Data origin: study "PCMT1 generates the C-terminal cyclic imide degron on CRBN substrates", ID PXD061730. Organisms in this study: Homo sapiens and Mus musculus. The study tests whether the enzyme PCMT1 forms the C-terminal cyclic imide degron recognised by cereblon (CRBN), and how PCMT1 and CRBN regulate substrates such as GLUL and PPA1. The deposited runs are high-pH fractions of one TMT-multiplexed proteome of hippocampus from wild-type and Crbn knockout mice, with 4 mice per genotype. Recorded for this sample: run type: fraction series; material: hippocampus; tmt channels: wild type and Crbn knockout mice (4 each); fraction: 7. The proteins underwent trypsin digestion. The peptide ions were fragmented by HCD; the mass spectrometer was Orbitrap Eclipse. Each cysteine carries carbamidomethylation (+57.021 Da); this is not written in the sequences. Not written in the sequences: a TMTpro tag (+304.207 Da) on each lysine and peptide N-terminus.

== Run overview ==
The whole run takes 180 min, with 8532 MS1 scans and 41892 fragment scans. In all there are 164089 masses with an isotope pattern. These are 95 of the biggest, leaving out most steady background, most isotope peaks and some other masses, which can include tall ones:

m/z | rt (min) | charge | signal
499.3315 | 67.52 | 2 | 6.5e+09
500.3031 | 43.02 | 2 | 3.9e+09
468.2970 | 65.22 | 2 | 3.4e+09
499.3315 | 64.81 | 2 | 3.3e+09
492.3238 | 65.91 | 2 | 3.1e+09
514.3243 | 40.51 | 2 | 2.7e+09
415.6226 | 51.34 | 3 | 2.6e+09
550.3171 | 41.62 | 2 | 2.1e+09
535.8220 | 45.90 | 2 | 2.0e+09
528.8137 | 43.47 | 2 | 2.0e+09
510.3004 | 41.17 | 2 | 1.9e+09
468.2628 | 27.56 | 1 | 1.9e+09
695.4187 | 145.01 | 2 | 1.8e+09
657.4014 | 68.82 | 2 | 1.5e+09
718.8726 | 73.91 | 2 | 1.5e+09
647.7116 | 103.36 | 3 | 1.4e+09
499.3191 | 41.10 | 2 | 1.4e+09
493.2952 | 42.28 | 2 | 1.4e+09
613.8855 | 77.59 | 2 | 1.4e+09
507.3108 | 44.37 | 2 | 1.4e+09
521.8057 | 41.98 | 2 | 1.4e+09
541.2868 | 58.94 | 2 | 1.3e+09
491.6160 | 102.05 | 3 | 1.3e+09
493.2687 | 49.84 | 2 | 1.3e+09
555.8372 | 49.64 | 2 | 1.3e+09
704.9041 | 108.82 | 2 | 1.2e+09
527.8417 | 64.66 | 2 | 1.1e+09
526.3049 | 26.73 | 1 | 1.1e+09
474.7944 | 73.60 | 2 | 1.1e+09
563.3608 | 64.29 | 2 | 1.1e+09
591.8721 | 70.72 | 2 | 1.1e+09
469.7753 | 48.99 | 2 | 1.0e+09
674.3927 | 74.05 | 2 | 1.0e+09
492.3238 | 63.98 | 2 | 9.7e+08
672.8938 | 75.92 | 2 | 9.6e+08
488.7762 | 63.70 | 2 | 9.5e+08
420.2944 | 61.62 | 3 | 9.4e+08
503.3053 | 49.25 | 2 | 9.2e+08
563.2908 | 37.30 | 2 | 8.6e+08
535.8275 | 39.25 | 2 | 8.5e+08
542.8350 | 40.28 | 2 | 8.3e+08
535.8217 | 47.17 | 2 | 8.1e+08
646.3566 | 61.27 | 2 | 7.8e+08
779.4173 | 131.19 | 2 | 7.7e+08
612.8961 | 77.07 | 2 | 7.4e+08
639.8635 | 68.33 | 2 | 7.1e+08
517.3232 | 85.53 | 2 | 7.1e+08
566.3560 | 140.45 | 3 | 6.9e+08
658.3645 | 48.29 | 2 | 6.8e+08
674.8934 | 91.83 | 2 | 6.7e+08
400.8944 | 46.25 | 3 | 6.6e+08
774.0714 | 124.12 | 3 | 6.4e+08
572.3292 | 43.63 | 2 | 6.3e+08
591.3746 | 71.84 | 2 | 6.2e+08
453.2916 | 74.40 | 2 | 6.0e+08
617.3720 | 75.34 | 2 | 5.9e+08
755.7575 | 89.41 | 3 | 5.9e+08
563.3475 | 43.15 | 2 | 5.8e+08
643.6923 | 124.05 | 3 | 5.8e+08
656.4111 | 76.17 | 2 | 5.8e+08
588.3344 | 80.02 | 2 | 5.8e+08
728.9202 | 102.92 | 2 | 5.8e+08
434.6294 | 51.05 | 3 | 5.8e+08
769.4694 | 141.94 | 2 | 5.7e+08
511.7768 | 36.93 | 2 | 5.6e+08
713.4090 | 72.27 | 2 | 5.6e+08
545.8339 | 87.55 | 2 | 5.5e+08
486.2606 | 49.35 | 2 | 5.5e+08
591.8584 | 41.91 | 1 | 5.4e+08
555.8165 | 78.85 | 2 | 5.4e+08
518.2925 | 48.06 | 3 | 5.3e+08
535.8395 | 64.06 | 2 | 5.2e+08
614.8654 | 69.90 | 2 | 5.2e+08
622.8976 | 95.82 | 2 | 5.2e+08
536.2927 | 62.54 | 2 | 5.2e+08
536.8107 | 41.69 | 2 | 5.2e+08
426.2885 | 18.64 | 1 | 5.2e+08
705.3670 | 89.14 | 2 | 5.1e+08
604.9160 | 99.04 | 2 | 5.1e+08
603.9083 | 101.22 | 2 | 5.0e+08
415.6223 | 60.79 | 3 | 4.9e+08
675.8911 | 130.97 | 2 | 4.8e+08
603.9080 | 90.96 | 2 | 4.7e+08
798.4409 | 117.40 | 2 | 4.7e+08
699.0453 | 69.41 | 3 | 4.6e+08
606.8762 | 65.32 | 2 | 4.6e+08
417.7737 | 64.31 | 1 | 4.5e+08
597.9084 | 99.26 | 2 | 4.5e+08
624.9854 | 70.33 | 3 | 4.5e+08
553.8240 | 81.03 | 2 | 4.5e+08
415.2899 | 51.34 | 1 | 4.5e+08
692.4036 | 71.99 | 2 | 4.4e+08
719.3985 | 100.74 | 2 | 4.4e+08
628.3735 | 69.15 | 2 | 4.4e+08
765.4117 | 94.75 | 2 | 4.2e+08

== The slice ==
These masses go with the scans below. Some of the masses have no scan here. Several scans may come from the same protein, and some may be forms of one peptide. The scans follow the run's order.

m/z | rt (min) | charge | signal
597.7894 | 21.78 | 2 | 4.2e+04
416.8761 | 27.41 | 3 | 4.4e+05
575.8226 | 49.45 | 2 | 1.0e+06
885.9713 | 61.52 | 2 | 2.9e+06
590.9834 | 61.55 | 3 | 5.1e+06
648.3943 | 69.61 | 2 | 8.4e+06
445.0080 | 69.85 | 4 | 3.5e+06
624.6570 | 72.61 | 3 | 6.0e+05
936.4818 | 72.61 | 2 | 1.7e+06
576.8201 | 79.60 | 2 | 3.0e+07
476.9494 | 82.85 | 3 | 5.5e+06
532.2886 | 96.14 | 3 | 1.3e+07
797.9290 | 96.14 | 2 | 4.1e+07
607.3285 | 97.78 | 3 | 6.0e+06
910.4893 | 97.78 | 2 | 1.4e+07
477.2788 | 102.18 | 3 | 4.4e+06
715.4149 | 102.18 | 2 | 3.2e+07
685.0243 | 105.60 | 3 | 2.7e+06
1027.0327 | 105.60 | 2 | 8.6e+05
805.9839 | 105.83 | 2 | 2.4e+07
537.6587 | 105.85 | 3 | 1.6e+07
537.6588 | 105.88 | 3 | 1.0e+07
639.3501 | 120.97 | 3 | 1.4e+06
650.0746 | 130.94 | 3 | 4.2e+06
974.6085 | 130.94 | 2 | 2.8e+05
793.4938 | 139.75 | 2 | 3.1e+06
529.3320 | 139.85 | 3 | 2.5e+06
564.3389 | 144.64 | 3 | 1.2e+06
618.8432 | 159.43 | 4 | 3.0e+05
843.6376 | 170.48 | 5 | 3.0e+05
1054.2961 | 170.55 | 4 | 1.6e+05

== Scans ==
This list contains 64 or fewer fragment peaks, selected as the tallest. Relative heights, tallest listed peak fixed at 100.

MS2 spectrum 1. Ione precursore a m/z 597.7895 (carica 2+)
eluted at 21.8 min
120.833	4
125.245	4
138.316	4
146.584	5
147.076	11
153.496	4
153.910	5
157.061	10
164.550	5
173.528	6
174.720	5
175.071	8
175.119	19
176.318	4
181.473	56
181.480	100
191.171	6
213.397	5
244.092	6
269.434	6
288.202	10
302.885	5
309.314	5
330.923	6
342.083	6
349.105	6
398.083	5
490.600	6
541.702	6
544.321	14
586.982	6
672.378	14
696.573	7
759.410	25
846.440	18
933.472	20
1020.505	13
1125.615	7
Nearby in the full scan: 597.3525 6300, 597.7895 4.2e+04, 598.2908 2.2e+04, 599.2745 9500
Suggested sequence: no peptide assigned

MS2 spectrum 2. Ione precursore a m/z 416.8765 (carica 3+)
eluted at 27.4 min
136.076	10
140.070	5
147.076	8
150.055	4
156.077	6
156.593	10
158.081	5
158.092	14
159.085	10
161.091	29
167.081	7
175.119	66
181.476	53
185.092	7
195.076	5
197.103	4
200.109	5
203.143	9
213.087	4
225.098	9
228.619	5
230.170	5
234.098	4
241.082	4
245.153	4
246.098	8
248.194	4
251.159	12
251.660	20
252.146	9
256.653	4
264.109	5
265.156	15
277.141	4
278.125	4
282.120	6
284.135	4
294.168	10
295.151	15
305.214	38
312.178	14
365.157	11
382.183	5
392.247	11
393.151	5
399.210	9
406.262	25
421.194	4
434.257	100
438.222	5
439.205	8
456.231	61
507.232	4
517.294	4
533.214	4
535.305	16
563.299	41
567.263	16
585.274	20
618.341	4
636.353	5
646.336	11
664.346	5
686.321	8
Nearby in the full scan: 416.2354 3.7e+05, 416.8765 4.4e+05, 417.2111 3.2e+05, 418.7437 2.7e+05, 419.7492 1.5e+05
Suggested sequence: EETEGSHR - near certain, 99%
Source protein: Transcription elongation factor A protein-like 8 (Tceal8, Q9CZY2)
Assigned peaks:
  156.59 y2++
  158.09 y1-NH3
  175.12 y1
  197.10 int. SH-CO
  200.11 y3++
  225.10 int. SH
  228.62 y4++
  264.11 int. GSH-H2O
  282.12 int. GSH
  284.14 y5-H2O++
  294.17 y2-H2O
  295.15 y2-NH3
  305.21 cleaved tag
  312.18 y2
  382.18 y3-NH3
  399.21 y3
  406.26 a1
  434.26 b1
  438.22 y4-H2O
  439.21 y4-NH3
  456.23 y4
  535.31 a2
  563.30 b2
  567.26 y5-H2O
  585.27 y5
  636.35 a3
  646.34 b3-H2O
  664.35 b3
  686.32 y6

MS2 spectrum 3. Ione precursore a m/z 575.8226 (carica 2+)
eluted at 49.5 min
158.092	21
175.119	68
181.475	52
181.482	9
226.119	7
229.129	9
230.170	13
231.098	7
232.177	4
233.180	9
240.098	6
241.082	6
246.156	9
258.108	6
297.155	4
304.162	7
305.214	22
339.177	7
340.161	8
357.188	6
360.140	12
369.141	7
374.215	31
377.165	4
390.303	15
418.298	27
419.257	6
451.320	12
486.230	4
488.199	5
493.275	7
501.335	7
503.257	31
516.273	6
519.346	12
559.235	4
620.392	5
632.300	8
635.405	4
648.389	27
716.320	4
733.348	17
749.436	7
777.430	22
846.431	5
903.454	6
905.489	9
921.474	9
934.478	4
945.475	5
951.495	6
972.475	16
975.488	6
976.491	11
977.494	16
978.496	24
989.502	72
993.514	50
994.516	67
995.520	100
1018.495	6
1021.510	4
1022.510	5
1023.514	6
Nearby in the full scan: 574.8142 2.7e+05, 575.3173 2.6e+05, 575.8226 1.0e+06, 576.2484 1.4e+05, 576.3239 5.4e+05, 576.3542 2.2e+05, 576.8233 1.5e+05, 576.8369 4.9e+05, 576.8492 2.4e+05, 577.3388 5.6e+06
Suggested sequence: ITEEQAR - toss-up, 50% or LTEEQAR - toss-up, 50%
The I/L forms fit the peaks equally well.
Source protein: Disks large homolog 1 (Dlg1, Q811D0) (or a close relative)
Assigned peaks for the first candidate:
  158.09 y1-NH3
  175.12 y1
  229.13 y2-NH3
  246.16 y2
  305.21 cleaved tag
  357.19 y3-NH3
  360.14 int. TEE
  374.22 y3
  390.30 a1
  418.30 b1
  486.23 y4-NH3
  488.20 int. TEEQ
  501.34 b2-H2O
  503.26 y4
  519.35 b2
  620.39 a3
  632.30 y5
  648.39 b3
  716.32 y6-NH3
  733.35 y6
  749.44 a4
  777.43 b4
  905.49 b5

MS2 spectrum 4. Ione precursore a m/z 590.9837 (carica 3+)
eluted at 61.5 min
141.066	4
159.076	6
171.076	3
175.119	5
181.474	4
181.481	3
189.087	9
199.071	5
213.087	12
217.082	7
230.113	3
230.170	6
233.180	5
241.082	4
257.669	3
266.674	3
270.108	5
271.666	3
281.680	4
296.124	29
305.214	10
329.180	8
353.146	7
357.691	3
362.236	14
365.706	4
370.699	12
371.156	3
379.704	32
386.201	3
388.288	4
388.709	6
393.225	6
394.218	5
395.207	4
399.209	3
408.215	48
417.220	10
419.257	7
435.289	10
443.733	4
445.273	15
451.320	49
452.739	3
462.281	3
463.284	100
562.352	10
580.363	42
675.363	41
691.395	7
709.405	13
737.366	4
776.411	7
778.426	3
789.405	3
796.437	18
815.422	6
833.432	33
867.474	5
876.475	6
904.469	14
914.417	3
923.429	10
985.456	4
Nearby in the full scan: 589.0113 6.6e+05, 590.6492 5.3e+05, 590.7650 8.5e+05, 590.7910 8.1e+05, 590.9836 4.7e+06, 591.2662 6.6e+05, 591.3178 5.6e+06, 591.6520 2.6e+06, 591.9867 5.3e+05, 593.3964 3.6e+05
Suggested sequence: GTPDTGAASEEK - near certain, 99%
Source protein: Eukaryotic translation initiation factor 5B (Eif5b, Q05D44)
Assigned peaks:
  141.07 int. TG-H2O
  159.08 int. TG
  189.09 int. DT-CO
  199.07 int. DT-H2O
  213.09 int. PD
  217.08 int. DT
  230.11 int. TGA
  281.68 y2-H2O++
  305.21 cleaved tag
  362.24 b1
  371.16 int. PDTG
  435.29 a2
  445.27 b2-H2O
  451.32 y1
  463.28 b2
  562.35 y2-H2O
  580.36 y2
  675.36 b4
  691.40 y3-H2O
  709.41 y3
  776.41 b5
  778.43 y4-H2O
  796.44 y4
  815.42 b6-H2O
  833.43 b6
  867.47 y5
  876.48 a7
  904.47 b7

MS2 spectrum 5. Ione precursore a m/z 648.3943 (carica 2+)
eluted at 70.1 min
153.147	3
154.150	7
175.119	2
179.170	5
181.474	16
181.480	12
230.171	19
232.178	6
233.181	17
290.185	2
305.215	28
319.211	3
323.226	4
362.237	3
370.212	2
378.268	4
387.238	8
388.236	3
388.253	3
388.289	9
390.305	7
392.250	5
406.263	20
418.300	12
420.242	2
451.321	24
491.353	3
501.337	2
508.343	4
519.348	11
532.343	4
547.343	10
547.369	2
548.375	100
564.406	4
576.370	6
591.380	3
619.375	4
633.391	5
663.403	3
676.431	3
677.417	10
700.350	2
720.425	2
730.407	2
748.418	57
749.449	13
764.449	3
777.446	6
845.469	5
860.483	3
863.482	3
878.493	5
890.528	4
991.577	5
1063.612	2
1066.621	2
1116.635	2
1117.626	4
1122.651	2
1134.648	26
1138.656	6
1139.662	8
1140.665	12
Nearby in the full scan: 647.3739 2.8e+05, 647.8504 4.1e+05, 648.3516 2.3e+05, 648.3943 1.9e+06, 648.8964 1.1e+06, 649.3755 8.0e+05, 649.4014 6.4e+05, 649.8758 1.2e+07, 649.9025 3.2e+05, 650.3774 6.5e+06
Suggested sequence: TLGGDPK - near certain, 99%
Source protein: Iron-responsive element-binding protein 2 (Ireb2, Q811J3)
Assigned peaks:
  305.22 cleaved tag
  378.27 a1
  406.26 b1
  451.32 y1
  491.35 a2
  501.34 b2-H2O
  519.35 b2
  548.38 y2
  576.37 b3
  633.39 b4
  663.40 y3
  720.43 y4
  730.41 b5-H2O
  748.42 b5
  777.45 y5
  845.47 b6
  890.53 y6

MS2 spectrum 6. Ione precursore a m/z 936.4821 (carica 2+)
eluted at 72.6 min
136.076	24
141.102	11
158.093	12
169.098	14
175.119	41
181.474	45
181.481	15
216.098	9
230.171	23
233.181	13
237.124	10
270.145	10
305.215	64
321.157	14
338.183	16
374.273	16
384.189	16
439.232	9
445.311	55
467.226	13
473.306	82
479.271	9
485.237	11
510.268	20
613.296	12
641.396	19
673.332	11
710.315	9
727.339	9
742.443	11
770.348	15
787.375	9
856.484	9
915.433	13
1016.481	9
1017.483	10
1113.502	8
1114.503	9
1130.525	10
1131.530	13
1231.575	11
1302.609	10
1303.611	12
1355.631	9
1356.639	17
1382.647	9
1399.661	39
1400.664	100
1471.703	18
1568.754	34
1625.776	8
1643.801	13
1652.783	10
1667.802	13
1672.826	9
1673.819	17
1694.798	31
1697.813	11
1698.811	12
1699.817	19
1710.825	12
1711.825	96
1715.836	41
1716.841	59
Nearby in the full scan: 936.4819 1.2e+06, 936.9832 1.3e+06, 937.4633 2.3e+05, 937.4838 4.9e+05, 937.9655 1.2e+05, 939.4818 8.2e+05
Suggested sequence: PAPATNTQNYATYR - near certain, 99%
Source protein: Glutamate receptor 3 (Gria3, Q9Z2W9)
Assigned peaks:
  136.08 imm Y
  158.09 y1-NH3
  175.12 y1
  270.15 int. PAT
  305.22 cleaved tag
  321.16 y2-NH3
  338.18 y2
  374.27 a1
  384.19 int. PATN
  439.23 y3
  445.31 a2
  473.31 b2
  485.24 int. PATNT
  510.27 y4
  613.30 int. PATNTQ
  641.40 b4
  673.33 y5
  727.34 y13-NH3++
  742.44 b5
  770.35 y6-NH3
  787.38 y6
  856.48 b6
  915.43 y7
  1016.48 y8
  1017.48 y8 isotope
  1113.50 y9-NH3
  1114.50 y9-NH3 isotope
  1130.53 y9
  1131.53 y9 isotope
  1231.58 y10
  1302.61 y11
  1303.61 y11 isotope
  1382.65 y12-NH3
  1399.66 y12

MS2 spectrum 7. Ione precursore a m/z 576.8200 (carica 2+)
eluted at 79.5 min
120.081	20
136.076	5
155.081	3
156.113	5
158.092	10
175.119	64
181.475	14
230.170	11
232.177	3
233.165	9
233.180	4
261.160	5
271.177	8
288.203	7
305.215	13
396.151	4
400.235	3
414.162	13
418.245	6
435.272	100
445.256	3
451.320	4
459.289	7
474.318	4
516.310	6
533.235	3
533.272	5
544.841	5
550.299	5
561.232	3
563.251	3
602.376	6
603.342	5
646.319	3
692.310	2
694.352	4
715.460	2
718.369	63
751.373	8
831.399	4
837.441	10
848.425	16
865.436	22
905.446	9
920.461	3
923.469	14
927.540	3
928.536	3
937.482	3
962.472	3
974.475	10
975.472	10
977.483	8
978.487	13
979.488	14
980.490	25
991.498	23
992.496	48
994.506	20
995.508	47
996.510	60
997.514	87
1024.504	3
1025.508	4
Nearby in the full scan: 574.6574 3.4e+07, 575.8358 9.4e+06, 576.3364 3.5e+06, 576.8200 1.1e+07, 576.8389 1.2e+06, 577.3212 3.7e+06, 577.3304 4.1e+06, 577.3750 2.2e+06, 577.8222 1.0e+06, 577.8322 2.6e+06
Suggested sequence: PGGSDFLR - near certain, 99%
Source protein: cAMP-regulated phosphoprotein 19 (Arpp19, P56212)
Assigned peaks:
  120.08 imm F
  158.09 y1-NH3
  175.12 y1
  271.18 y2-NH3
  288.20 y2
  305.22 cleaved tag
  418.25 y3-NH3
  435.27 y3
  459.29 b2
  516.31 b3
  533.27 y4-NH3
  550.30 y4
  603.34 b4
  694.35 y6
  718.37 b5
  751.37 y7
  837.44 a6
  865.44 b6

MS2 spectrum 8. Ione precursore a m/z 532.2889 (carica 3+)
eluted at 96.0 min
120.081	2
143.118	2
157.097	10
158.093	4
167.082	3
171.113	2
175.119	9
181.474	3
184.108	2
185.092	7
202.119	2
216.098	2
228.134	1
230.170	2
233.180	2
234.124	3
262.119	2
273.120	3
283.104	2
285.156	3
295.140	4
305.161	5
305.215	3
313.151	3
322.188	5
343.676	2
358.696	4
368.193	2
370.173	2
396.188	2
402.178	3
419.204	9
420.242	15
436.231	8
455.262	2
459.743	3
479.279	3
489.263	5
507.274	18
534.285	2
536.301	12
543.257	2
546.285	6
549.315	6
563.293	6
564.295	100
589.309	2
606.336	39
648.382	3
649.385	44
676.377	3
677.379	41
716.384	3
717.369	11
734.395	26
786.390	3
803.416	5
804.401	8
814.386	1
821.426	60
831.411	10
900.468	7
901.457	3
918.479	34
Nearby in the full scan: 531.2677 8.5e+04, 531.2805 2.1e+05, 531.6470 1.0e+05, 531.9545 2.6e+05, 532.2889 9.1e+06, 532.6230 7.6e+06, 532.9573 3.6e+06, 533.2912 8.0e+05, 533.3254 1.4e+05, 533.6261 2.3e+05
Suggested sequence: DSGLPSQGLNFR - near certain, 99%
Source protein: Disks large homolog 1 (Dlg1, Q811D0)
Assigned peaks:
  120.08 imm F
  143.12 int. GL-CO
  157.10 int. PS-CO
  158.09 y1-NH3
  167.08 int. PS-H2O
  171.11 int. GL
  175.12 y1
  185.09 int. PS
  216.10 int. SQ
  228.13 int. LN
  234.12 int. NF-CO
  262.12 int. NF
  273.12 int. SQG
  285.16 int. GLN
  295.14 int. PSQ-H2O
  305.16 y2-NH3
  305.22 cleaved tag
  313.15 int. PSQ
  322.19 y2
  370.17 int. PSQG
  419.20 y3-NH3
  420.24 b1
  436.23 y3
  459.74 y8++
  479.28 a2
  489.26 b2-H2O
  507.27 b2
  536.30 a3
  546.29 b3-H2O
  549.32 y4
  564.30 b3
  589.31 y5-NH3
  606.34 y5
  649.39 a4
  677.38 b4
  717.37 y6-NH3
  734.40 y6
  803.42 y7-H2O
  804.40 y7-NH3
  821.43 y7
  900.47 y8-H2O
  901.46 y8-NH3
  918.48 y8

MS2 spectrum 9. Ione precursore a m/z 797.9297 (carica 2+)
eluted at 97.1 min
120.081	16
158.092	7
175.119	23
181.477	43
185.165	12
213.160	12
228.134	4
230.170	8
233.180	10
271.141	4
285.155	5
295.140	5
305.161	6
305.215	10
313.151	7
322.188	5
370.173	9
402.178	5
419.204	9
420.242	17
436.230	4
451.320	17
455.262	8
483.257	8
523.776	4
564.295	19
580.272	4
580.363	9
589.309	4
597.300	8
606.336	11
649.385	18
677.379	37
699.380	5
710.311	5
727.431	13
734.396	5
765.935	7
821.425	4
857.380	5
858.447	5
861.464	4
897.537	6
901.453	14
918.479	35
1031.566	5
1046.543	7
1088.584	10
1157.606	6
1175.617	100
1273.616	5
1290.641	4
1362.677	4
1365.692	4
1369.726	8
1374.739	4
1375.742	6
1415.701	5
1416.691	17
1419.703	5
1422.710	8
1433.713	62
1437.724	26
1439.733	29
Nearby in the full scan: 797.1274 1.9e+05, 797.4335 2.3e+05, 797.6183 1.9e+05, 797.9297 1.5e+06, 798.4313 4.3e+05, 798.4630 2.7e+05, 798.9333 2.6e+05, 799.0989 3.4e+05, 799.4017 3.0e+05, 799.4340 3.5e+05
Same neutral mass as scan 8, in a different charge state. Shared peaks include that scan's b4, y1, y2, y3, y5, y6, y7 and y8.
Suggested sequence: DSGLPSQGLNFR - near certain, 99%
Source protein: Disks large homolog 1 (Dlg1, Q811D0)
Assigned peaks:
  120.08 imm F
  158.09 y1-NH3
  175.12 y1
  228.13 int. LN
  285.16 int. GLN
  295.14 int. PSQ-H2O
  305.16 y2-NH3
  305.22 cleaved tag
  313.15 int. PSQ
  322.19 y2
  370.17 int. PSQG
  419.20 y3-NH3
  420.24 b1
  436.23 y3
  483.26 int. PSQGL
  564.30 b3
  589.31 y5-NH3
  597.30 int. PSQGLN
  606.34 y5
  649.39 a4
  677.38 b4
  734.40 y6
  821.43 y7
  861.46 b6
  901.45 y8-NH3
  918.48 y8
  1031.57 y9
  1046.54 b8
  1088.58 y10
  1157.61 y11-H2O
  1175.62 y11

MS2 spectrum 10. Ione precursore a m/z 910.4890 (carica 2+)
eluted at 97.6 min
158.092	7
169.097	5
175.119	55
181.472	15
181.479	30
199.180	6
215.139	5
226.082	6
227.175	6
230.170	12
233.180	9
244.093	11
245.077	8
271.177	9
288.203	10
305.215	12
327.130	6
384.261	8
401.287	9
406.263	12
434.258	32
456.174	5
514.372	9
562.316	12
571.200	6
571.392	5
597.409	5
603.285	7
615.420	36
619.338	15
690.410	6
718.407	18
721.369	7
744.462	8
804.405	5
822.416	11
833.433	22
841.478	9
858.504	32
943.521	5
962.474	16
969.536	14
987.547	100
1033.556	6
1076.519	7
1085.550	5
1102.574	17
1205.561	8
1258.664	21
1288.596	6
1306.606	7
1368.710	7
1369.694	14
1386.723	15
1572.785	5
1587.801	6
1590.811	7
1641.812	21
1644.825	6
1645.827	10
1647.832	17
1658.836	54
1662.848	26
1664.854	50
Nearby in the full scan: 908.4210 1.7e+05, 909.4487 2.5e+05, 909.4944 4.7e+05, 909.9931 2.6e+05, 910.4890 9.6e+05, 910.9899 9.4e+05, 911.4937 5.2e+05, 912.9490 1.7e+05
Suggested sequence: EQGVDENETLLLR - near certain, 99%
Source protein: Talin-2 (Tln2, Q71LX4)
Assigned peaks:
  158.09 y1-NH3
  175.12 y1
  199.18 int. LL-CO
  215.14 int. TL
  226.08 int. EN-H2O
  227.18 int. LL
  244.09 int. EN
  245.08 int. DE
  271.18 y2-NH3
  288.20 y2
  305.22 cleaved tag
  384.26 y3-NH3
  401.29 y3
  406.26 a1
  434.26 b1
  514.37 y4
  562.32 b2
  597.41 y5-H2O
  615.42 y5
  619.34 b3
  690.41 a4
  718.41 b4
  744.46 y6
  833.43 b5
  841.48 y7-NH3
  858.50 y7
  962.47 b6
  969.54 y8-H2O
  987.55 y8
  1076.52 b7
  1085.55 y9-NH3
  1102.57 y9
  1205.56 b8
  1258.66 y11
  1288.60 b9-H2O
  1306.61 b9
  1368.71 y12-H2O
  1369.69 y12-NH3
  1386.72 y12

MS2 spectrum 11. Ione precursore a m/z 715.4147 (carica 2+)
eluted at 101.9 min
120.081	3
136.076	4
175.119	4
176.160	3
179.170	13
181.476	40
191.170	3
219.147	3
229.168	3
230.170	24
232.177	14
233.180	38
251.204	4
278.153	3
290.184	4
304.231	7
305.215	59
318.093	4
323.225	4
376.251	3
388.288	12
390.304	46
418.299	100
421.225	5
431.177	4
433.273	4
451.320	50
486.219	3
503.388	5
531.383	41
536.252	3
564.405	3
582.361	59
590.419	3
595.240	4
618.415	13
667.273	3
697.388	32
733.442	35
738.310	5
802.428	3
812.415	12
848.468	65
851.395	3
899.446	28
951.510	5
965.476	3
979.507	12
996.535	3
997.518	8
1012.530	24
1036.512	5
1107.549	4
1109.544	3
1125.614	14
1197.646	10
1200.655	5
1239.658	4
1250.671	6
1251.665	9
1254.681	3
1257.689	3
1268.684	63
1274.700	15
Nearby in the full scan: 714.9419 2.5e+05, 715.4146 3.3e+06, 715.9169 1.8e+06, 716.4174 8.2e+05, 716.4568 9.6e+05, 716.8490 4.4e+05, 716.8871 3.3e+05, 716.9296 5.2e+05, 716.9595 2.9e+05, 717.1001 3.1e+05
Suggested sequence: LLSDDMK - near certain, 99%
Source protein: Long-chain-fatty-acid--CoA ligase 6 (Acsl6, Q91WC3)
Assigned peaks:
  305.22 cleaved tag
  318.09 int. SDD
  390.30 a1
  418.30 b1
  431.18 int. LSDD
  451.32 y1
  503.39 a2
  531.38 b2
  582.36 y2
  590.42 a3
  618.42 b3
  697.39 y3
  733.44 b4
  812.42 y4
  848.47 b5
  899.45 y5
  951.51 a6
  979.51 b6
  1012.53 y6

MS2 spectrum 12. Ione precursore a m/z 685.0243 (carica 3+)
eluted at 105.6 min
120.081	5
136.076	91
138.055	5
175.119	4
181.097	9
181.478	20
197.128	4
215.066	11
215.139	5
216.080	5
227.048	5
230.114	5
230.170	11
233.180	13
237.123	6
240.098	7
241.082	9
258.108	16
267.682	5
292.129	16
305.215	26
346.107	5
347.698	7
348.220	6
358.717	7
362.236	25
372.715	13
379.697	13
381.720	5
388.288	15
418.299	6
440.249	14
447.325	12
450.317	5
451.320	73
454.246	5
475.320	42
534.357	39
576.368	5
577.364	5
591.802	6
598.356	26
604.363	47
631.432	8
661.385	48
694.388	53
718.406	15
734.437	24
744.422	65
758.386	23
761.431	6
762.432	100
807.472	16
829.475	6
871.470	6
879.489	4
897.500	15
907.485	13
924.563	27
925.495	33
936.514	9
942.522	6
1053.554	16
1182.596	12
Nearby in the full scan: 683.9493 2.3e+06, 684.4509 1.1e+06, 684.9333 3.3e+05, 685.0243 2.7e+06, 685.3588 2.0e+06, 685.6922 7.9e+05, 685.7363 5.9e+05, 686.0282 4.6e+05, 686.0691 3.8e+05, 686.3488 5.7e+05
Suggested sequence: GIEGTYQELCM(ox)K - near certain, 99%
Source protein: Long-chain-fatty-acid--CoA ligase 6 (Acsl6, Q91WC3)
Assigned peaks:
  136.08 imm Y
  230.11 int. QE-CO
  240.10 int. QE-H2O
  258.11 int. QE
  292.13 int. YQ
  305.22 cleaved tag
  347.70 y3-CH4SO++
  362.24 b1
  379.70 y3++
  447.33 a2
  451.32 y1
  475.32 b2
  534.36 y2-CH4SO
  576.37 a3
  598.36 y2
  604.36 b3
  661.39 b4
  694.39 y3-CH4SO
  734.44 a5
  744.42 b5-H2O
  758.39 y3
  762.43 b5
  807.47 y4-CH4SO
  871.47 y4
  897.50 a6
  907.49 b6-H2O
  925.50 b6
  936.51 y5-CH4SO
  1053.55 b7
  1182.60 b8

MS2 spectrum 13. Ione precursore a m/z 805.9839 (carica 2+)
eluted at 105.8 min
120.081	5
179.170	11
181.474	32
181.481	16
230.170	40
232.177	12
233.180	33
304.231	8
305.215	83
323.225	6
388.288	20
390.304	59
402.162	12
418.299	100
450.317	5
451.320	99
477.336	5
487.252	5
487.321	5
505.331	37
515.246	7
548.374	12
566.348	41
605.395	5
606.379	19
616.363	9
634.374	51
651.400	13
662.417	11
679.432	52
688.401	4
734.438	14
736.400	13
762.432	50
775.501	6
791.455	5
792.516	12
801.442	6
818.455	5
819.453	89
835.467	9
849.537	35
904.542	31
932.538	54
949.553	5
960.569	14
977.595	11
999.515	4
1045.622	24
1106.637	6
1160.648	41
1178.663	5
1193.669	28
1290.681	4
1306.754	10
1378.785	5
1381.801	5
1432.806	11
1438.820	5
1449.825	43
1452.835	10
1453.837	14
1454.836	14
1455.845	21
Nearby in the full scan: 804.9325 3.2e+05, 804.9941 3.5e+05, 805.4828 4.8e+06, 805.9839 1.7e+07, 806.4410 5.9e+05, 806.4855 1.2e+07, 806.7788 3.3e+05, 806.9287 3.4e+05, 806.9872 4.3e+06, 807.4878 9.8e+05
Suggested sequence: LSEQGILDK - near certain, 99%
Source protein: Glutamate receptor 3 (Gria3, Q9Z2W9)
Assigned peaks:
  305.22 cleaved tag
  390.30 a1
  402.16 int. SEQG
  418.30 b1
  451.32 y1
  477.34 a2
  487.32 b2-H2O
  505.33 b2
  566.35 y2
  606.38 a3
  616.36 b3-H2O
  634.37 b3
  679.43 y3
  734.44 a4
  762.43 b4
  791.46 a5
  792.52 y4
  801.44 b5-H2O
  819.45 b5
  849.54 y5
  904.54 a6
  932.54 b6
  960.57 y6-NH3
  977.60 y6
  1045.62 b7
  1106.64 y7
  1160.65 b8
  1193.67 y8
Likely interfering peptide: LCGTVLGGPK [z=2] - y2 548.37, y3 605.40, y4 662.42, b4 736.40, y5 775.50, b5 835.47

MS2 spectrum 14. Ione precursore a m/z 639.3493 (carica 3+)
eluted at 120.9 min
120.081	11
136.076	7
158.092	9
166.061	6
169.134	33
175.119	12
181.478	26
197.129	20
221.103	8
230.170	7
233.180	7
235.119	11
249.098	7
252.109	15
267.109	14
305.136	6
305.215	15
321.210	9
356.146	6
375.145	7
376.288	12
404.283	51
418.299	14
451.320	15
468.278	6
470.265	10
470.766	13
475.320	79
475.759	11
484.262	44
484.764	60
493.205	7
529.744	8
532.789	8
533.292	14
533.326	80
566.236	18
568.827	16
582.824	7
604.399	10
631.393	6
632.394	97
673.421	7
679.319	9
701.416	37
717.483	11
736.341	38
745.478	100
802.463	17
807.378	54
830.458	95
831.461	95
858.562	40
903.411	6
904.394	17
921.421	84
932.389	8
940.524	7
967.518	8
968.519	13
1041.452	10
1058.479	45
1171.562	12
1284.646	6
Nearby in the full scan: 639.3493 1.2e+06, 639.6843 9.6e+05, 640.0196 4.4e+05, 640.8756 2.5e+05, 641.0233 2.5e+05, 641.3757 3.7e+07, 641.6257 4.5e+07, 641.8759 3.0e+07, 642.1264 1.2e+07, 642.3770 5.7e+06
Suggested sequence: LDVLIHNAGISSCGR - near certain, 99%
Source protein: Dehydrogenase/reductase SDR family member 13 (Dhrs13, Q5SS80)
Assigned peaks:
  158.09 y1-NH3
  175.12 y1
  252.11 int. HN
  305.22 cleaved tag
  375.15 y3-NH3
  418.30 b1
  529.74 y10++
  533.33 b2
  566.24 y5
  604.40 a3
  632.39 b3
  679.32 y6
  717.48 a4
  736.34 y7
  745.48 b4
  807.38 y8
  858.56 b5
  903.41 y9-H2O
  904.39 y9-NH3
  921.42 y9
  1041.45 y10-NH3
  1058.48 y10
  1171.56 y11
  1284.65 y12

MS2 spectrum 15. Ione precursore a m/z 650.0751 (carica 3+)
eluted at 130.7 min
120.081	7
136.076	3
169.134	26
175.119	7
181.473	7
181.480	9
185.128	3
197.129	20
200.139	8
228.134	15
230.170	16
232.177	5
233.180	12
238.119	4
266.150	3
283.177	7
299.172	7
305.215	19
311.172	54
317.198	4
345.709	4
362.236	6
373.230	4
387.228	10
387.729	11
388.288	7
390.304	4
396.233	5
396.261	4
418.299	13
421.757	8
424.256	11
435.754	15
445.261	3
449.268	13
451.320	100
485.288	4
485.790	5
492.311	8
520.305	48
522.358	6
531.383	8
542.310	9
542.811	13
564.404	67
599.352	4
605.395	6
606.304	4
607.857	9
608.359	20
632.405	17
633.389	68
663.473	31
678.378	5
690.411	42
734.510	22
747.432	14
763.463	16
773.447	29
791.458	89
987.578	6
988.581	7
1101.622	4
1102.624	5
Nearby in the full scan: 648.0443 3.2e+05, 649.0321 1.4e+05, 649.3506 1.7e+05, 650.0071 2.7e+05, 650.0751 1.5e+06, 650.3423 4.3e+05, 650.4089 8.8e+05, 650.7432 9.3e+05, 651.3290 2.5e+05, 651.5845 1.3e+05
Suggested sequence: GSALGTPVNLAVLK - near certain, 99%
Source protein: a variant or close relative of Glutamate receptor 3 (Gria3, Q9Z2W9)
Assigned peaks:
  169.13 int. PV-CO
  185.13 int. AL
  197.13 int. PV
  200.14 int. NL-CO
  228.13 int. NL
  299.17 int. NLA
  305.22 cleaved tag
  311.17 int. PVN
  362.24 b1
  424.26 int. PVNL
  449.27 b2
  451.32 y1
  492.31 a3
  520.31 b3
  564.40 y2
  605.40 a4
  633.39 b4
  663.47 y3
  690.41 b5
  734.51 y4
  763.46 a6
  773.45 b6-H2O
  791.46 b6
  987.58 b8
  988.58 b8 isotope
  1101.62 b9
  1102.62 b9 isotope

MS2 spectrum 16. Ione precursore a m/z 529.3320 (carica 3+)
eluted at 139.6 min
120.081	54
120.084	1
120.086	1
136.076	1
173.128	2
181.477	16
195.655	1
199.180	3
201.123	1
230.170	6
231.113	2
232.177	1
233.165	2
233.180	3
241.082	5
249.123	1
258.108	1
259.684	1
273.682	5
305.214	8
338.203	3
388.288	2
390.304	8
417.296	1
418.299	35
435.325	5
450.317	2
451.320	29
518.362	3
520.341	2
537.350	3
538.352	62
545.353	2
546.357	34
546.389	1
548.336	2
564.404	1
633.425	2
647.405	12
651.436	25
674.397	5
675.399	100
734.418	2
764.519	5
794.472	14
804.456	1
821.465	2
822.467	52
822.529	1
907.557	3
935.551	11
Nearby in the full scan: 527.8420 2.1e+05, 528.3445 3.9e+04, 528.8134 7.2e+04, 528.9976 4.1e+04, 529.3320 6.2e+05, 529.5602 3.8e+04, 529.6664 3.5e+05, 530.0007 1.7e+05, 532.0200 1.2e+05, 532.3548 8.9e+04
Suggested sequence: LQEFLLSK - near certain, 99%
Source protein: Histone deacetylase 5 (Hdac5, Q9Z2V6) (or a close relative)
Assigned peaks:
  120.08 imm F
  173.13 int. LS-CO
  201.12 int. LS
  258.11 int. QE
  305.21 cleaved tag
  390.30 a1
  418.30 b1
  451.32 y1
  518.36 a2
  520.34 y2-H2O
  538.35 y2
  546.36 b2
  633.43 y3-H2O
  647.41 a3
  651.44 y3
  675.40 b3
  764.52 y4
  794.47 a4
  804.46 b4-H2O
  822.47 b4
  907.56 a5
  935.55 b5

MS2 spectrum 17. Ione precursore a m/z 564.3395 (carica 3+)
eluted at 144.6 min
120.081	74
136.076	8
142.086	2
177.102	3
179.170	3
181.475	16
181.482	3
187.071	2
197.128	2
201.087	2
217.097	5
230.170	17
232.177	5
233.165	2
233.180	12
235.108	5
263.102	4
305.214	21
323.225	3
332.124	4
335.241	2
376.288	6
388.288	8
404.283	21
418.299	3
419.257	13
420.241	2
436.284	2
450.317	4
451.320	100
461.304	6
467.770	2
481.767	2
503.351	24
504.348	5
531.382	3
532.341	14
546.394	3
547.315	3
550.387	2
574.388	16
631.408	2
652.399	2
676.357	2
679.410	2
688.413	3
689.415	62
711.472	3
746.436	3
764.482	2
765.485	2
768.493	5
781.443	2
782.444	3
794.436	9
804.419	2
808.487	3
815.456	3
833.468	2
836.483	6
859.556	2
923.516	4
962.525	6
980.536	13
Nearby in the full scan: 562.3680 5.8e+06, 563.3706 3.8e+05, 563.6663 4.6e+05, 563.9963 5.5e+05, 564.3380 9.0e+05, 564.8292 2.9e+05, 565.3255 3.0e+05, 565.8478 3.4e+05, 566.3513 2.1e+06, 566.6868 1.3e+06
Suggested sequence: VVADFSGFLK - near certain, 99%
Source protein: Long-chain-fatty-acid--CoA ligase 6 (Acsl6, Q91WC3)
Assigned peaks:
  120.08 imm F
  187.07 int. AD
  217.10 int. FS-H2O
  235.11 int. FS
  263.10 int. DF
  305.21 cleaved tag
  376.29 a1
  404.28 b1
  419.26 y5-H2O++
  451.32 y1
  503.35 b2
  546.39 a3
  574.39 b3
  689.42 b4
  711.47 y3
  768.49 y4
  808.49 a5
  836.48 b5
  923.52 b6
  962.53 b7-H2O
  980.54 b7

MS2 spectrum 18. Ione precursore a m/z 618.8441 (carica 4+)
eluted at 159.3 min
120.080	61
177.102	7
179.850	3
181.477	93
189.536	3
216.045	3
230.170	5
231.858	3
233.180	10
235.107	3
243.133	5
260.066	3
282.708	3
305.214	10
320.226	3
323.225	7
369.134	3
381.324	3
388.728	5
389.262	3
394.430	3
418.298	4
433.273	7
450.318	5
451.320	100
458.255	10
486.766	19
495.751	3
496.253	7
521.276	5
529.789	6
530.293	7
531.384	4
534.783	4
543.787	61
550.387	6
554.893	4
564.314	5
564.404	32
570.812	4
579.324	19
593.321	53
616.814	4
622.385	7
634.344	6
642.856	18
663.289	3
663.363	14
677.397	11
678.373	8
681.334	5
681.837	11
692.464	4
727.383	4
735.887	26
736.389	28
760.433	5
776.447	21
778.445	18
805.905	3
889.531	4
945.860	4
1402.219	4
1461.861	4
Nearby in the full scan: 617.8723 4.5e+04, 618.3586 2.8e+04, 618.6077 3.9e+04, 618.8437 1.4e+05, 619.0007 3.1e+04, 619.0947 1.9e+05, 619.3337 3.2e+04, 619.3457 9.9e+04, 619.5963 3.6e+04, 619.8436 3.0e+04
Suggested sequence: GAMLTHGNVVADFSGFLK - near certain, 99%
Source protein: Long-chain-fatty-acid--CoA ligase 6 (Acsl6, Q91WC3)
Assigned peaks:
  120.08 imm F
  235.11 int. FS
  282.71 y2++
  305.21 cleaved tag
  433.27 b2
  451.32 y1
  458.26 b6++
  486.77 b7++
  534.78 b8-H2O++
  543.79 b8++
  564.31 b3
  564.40 y2
  593.32 b9++
  634.34 b10-NH3++
  642.86 b10++
  677.40 b4
  678.37 b11++
  735.89 b12++
  736.39 b12++ isotope
  760.43 b5-H2O
  778.45 b5

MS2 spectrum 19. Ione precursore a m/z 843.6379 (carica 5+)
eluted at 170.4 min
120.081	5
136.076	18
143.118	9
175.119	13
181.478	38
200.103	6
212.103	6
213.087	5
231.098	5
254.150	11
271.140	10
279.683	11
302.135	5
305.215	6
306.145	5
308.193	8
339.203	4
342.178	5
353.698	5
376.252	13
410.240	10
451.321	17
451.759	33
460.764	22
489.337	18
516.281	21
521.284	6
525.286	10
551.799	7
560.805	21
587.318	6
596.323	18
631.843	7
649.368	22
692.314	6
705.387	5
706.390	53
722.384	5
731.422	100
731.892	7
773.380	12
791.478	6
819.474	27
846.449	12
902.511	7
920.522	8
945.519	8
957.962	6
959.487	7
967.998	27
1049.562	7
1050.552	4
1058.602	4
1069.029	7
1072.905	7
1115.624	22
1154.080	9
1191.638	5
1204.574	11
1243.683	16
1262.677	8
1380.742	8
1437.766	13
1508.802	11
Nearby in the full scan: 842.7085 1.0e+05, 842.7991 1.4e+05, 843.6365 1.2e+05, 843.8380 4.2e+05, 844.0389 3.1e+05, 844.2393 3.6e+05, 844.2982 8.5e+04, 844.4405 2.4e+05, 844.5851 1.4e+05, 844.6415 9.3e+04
Suggested sequence: ALCGLTEAAAQAAYLVGISDPNSQAGHQGLVDPIQFAR - near certain, 99%
Source protein: Talin-2 (Tln2, Q71LX4)
Assigned peaks:
  120.08 imm F
  136.08 imm Y
  175.12 y1
  200.10 int. AQ
  212.10 int. PN
  213.09 int. DP
  231.10 int. TE
  271.14 int. AAQ
  302.14 int. TEA
  305.22 cleaved tag
  306.15 int. AAY
  339.20 int. PIQ
  342.18 int. AAAQ
  376.25 b1
  489.34 b2
  521.28 y4
  649.37 b3
  706.39 b4
  731.42 y6
  791.48 a5
  819.47 b5
  846.45 y7
  902.51 b6-H2O
  920.52 b6
  945.52 y8
  959.49 y18-NH3++
  968.00 y18++
  1049.56 b7
  1058.60 y9
  1069.03 y20++
  1115.62 y10
  1154.08 y22++
  1191.64 b9
  1243.68 y11
  1262.68 b10
  1380.74 y12
  1437.77 y13
  1508.80 y14

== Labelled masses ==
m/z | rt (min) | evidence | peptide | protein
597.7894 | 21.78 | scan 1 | no label | -
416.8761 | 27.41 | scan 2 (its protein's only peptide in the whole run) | EETEGSHR | Tceal8 (rests on one peptide)
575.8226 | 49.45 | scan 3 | ITEEQAR (I or L uncertain) | Dlg1 (or a close relative)
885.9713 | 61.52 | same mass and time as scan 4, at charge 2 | GTPDTGAASEEK | Eif5b
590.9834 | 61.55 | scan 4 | GTPDTGAASEEK | Eif5b
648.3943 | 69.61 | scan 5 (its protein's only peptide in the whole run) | TLGGDPK | Ireb2 (rests on one peptide)
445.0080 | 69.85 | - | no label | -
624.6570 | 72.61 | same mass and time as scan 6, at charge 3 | PAPATNTQNYATYR | Gria3
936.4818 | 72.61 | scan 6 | PAPATNTQNYATYR | Gria3
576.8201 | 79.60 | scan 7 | PGGSDFLR | Arpp19
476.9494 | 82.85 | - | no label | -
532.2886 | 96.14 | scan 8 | DSGLPSQGLNFR | Dlg1
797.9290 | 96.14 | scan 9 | DSGLPSQGLNFR | Dlg1
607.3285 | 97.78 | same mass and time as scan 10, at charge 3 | EQGVDENETLLLR | Tln2
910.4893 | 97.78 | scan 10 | EQGVDENETLLLR | Tln2
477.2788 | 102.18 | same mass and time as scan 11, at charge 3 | LLSDDMK | Acsl6
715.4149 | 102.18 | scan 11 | LLSDDMK | Acsl6
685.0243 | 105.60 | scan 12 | GIEGTYQELCM(ox)K | Acsl6
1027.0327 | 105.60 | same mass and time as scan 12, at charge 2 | GIEGTYQELCM(ox)K | Acsl6
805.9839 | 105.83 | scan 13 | LSEQGILDK | Gria3
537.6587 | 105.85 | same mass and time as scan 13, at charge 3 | LSEQGILDK | Gria3
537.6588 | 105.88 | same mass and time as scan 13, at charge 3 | LSEQGILDK | Gria3
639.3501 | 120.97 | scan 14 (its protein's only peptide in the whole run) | LDVLIHNAGISSCGR | Dhrs13 (rests on one peptide)
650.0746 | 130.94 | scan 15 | GSALGTPVNLAVLK | a variant or close relative of Gria3
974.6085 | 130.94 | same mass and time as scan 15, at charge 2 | GSALGTPVNLAVLK | a variant or close relative of Gria3
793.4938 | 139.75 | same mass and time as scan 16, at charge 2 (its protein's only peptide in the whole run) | LQEFLLSK | Hdac5 (or a close relative) (rests on one peptide)
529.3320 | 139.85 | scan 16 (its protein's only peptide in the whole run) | LQEFLLSK | Hdac5 (or a close relative) (rests on one peptide)
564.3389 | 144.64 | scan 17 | VVADFSGFLK | Acsl6
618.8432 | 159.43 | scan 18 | GAMLTHGNVVADFSGFLK | Acsl6
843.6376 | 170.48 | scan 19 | ALCGLTEAAAQAAYLVGISDPNSQAGHQGLVDPIQFAR | Tln2
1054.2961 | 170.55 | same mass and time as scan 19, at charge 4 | ALCGLTEAAAQAAYLVGISDPNSQAGHQGLVDPIQFAR | Tln2

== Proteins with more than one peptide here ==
- Scans 3, 8 and 9: 2 peptides of Disks large homolog 1 (Dlg1, Q811D0). These scans cover residues 597-608 and 846-852 of its 905 residues. 1 of the peptides could also come from a close relative.
- Scans 6, 13 and 15: 3 peptides of Glutamate receptor 3 (Gria3, Q9Z2W9) or of its close relatives.
- Scans 10 and 19: 2 peptides of Talin-2 (Tln2, Q71LX4). These scans cover residues 184-196 and 1435-1472 of its 2375 residues.
- Scans 11, 12, 17 and 18: 4 peptides of Long-chain-fatty-acid--CoA ligase 6 (Acsl6, Q91WC3). These scans cover residues 285-302, 350-356 and 616-627 of its 697 residues.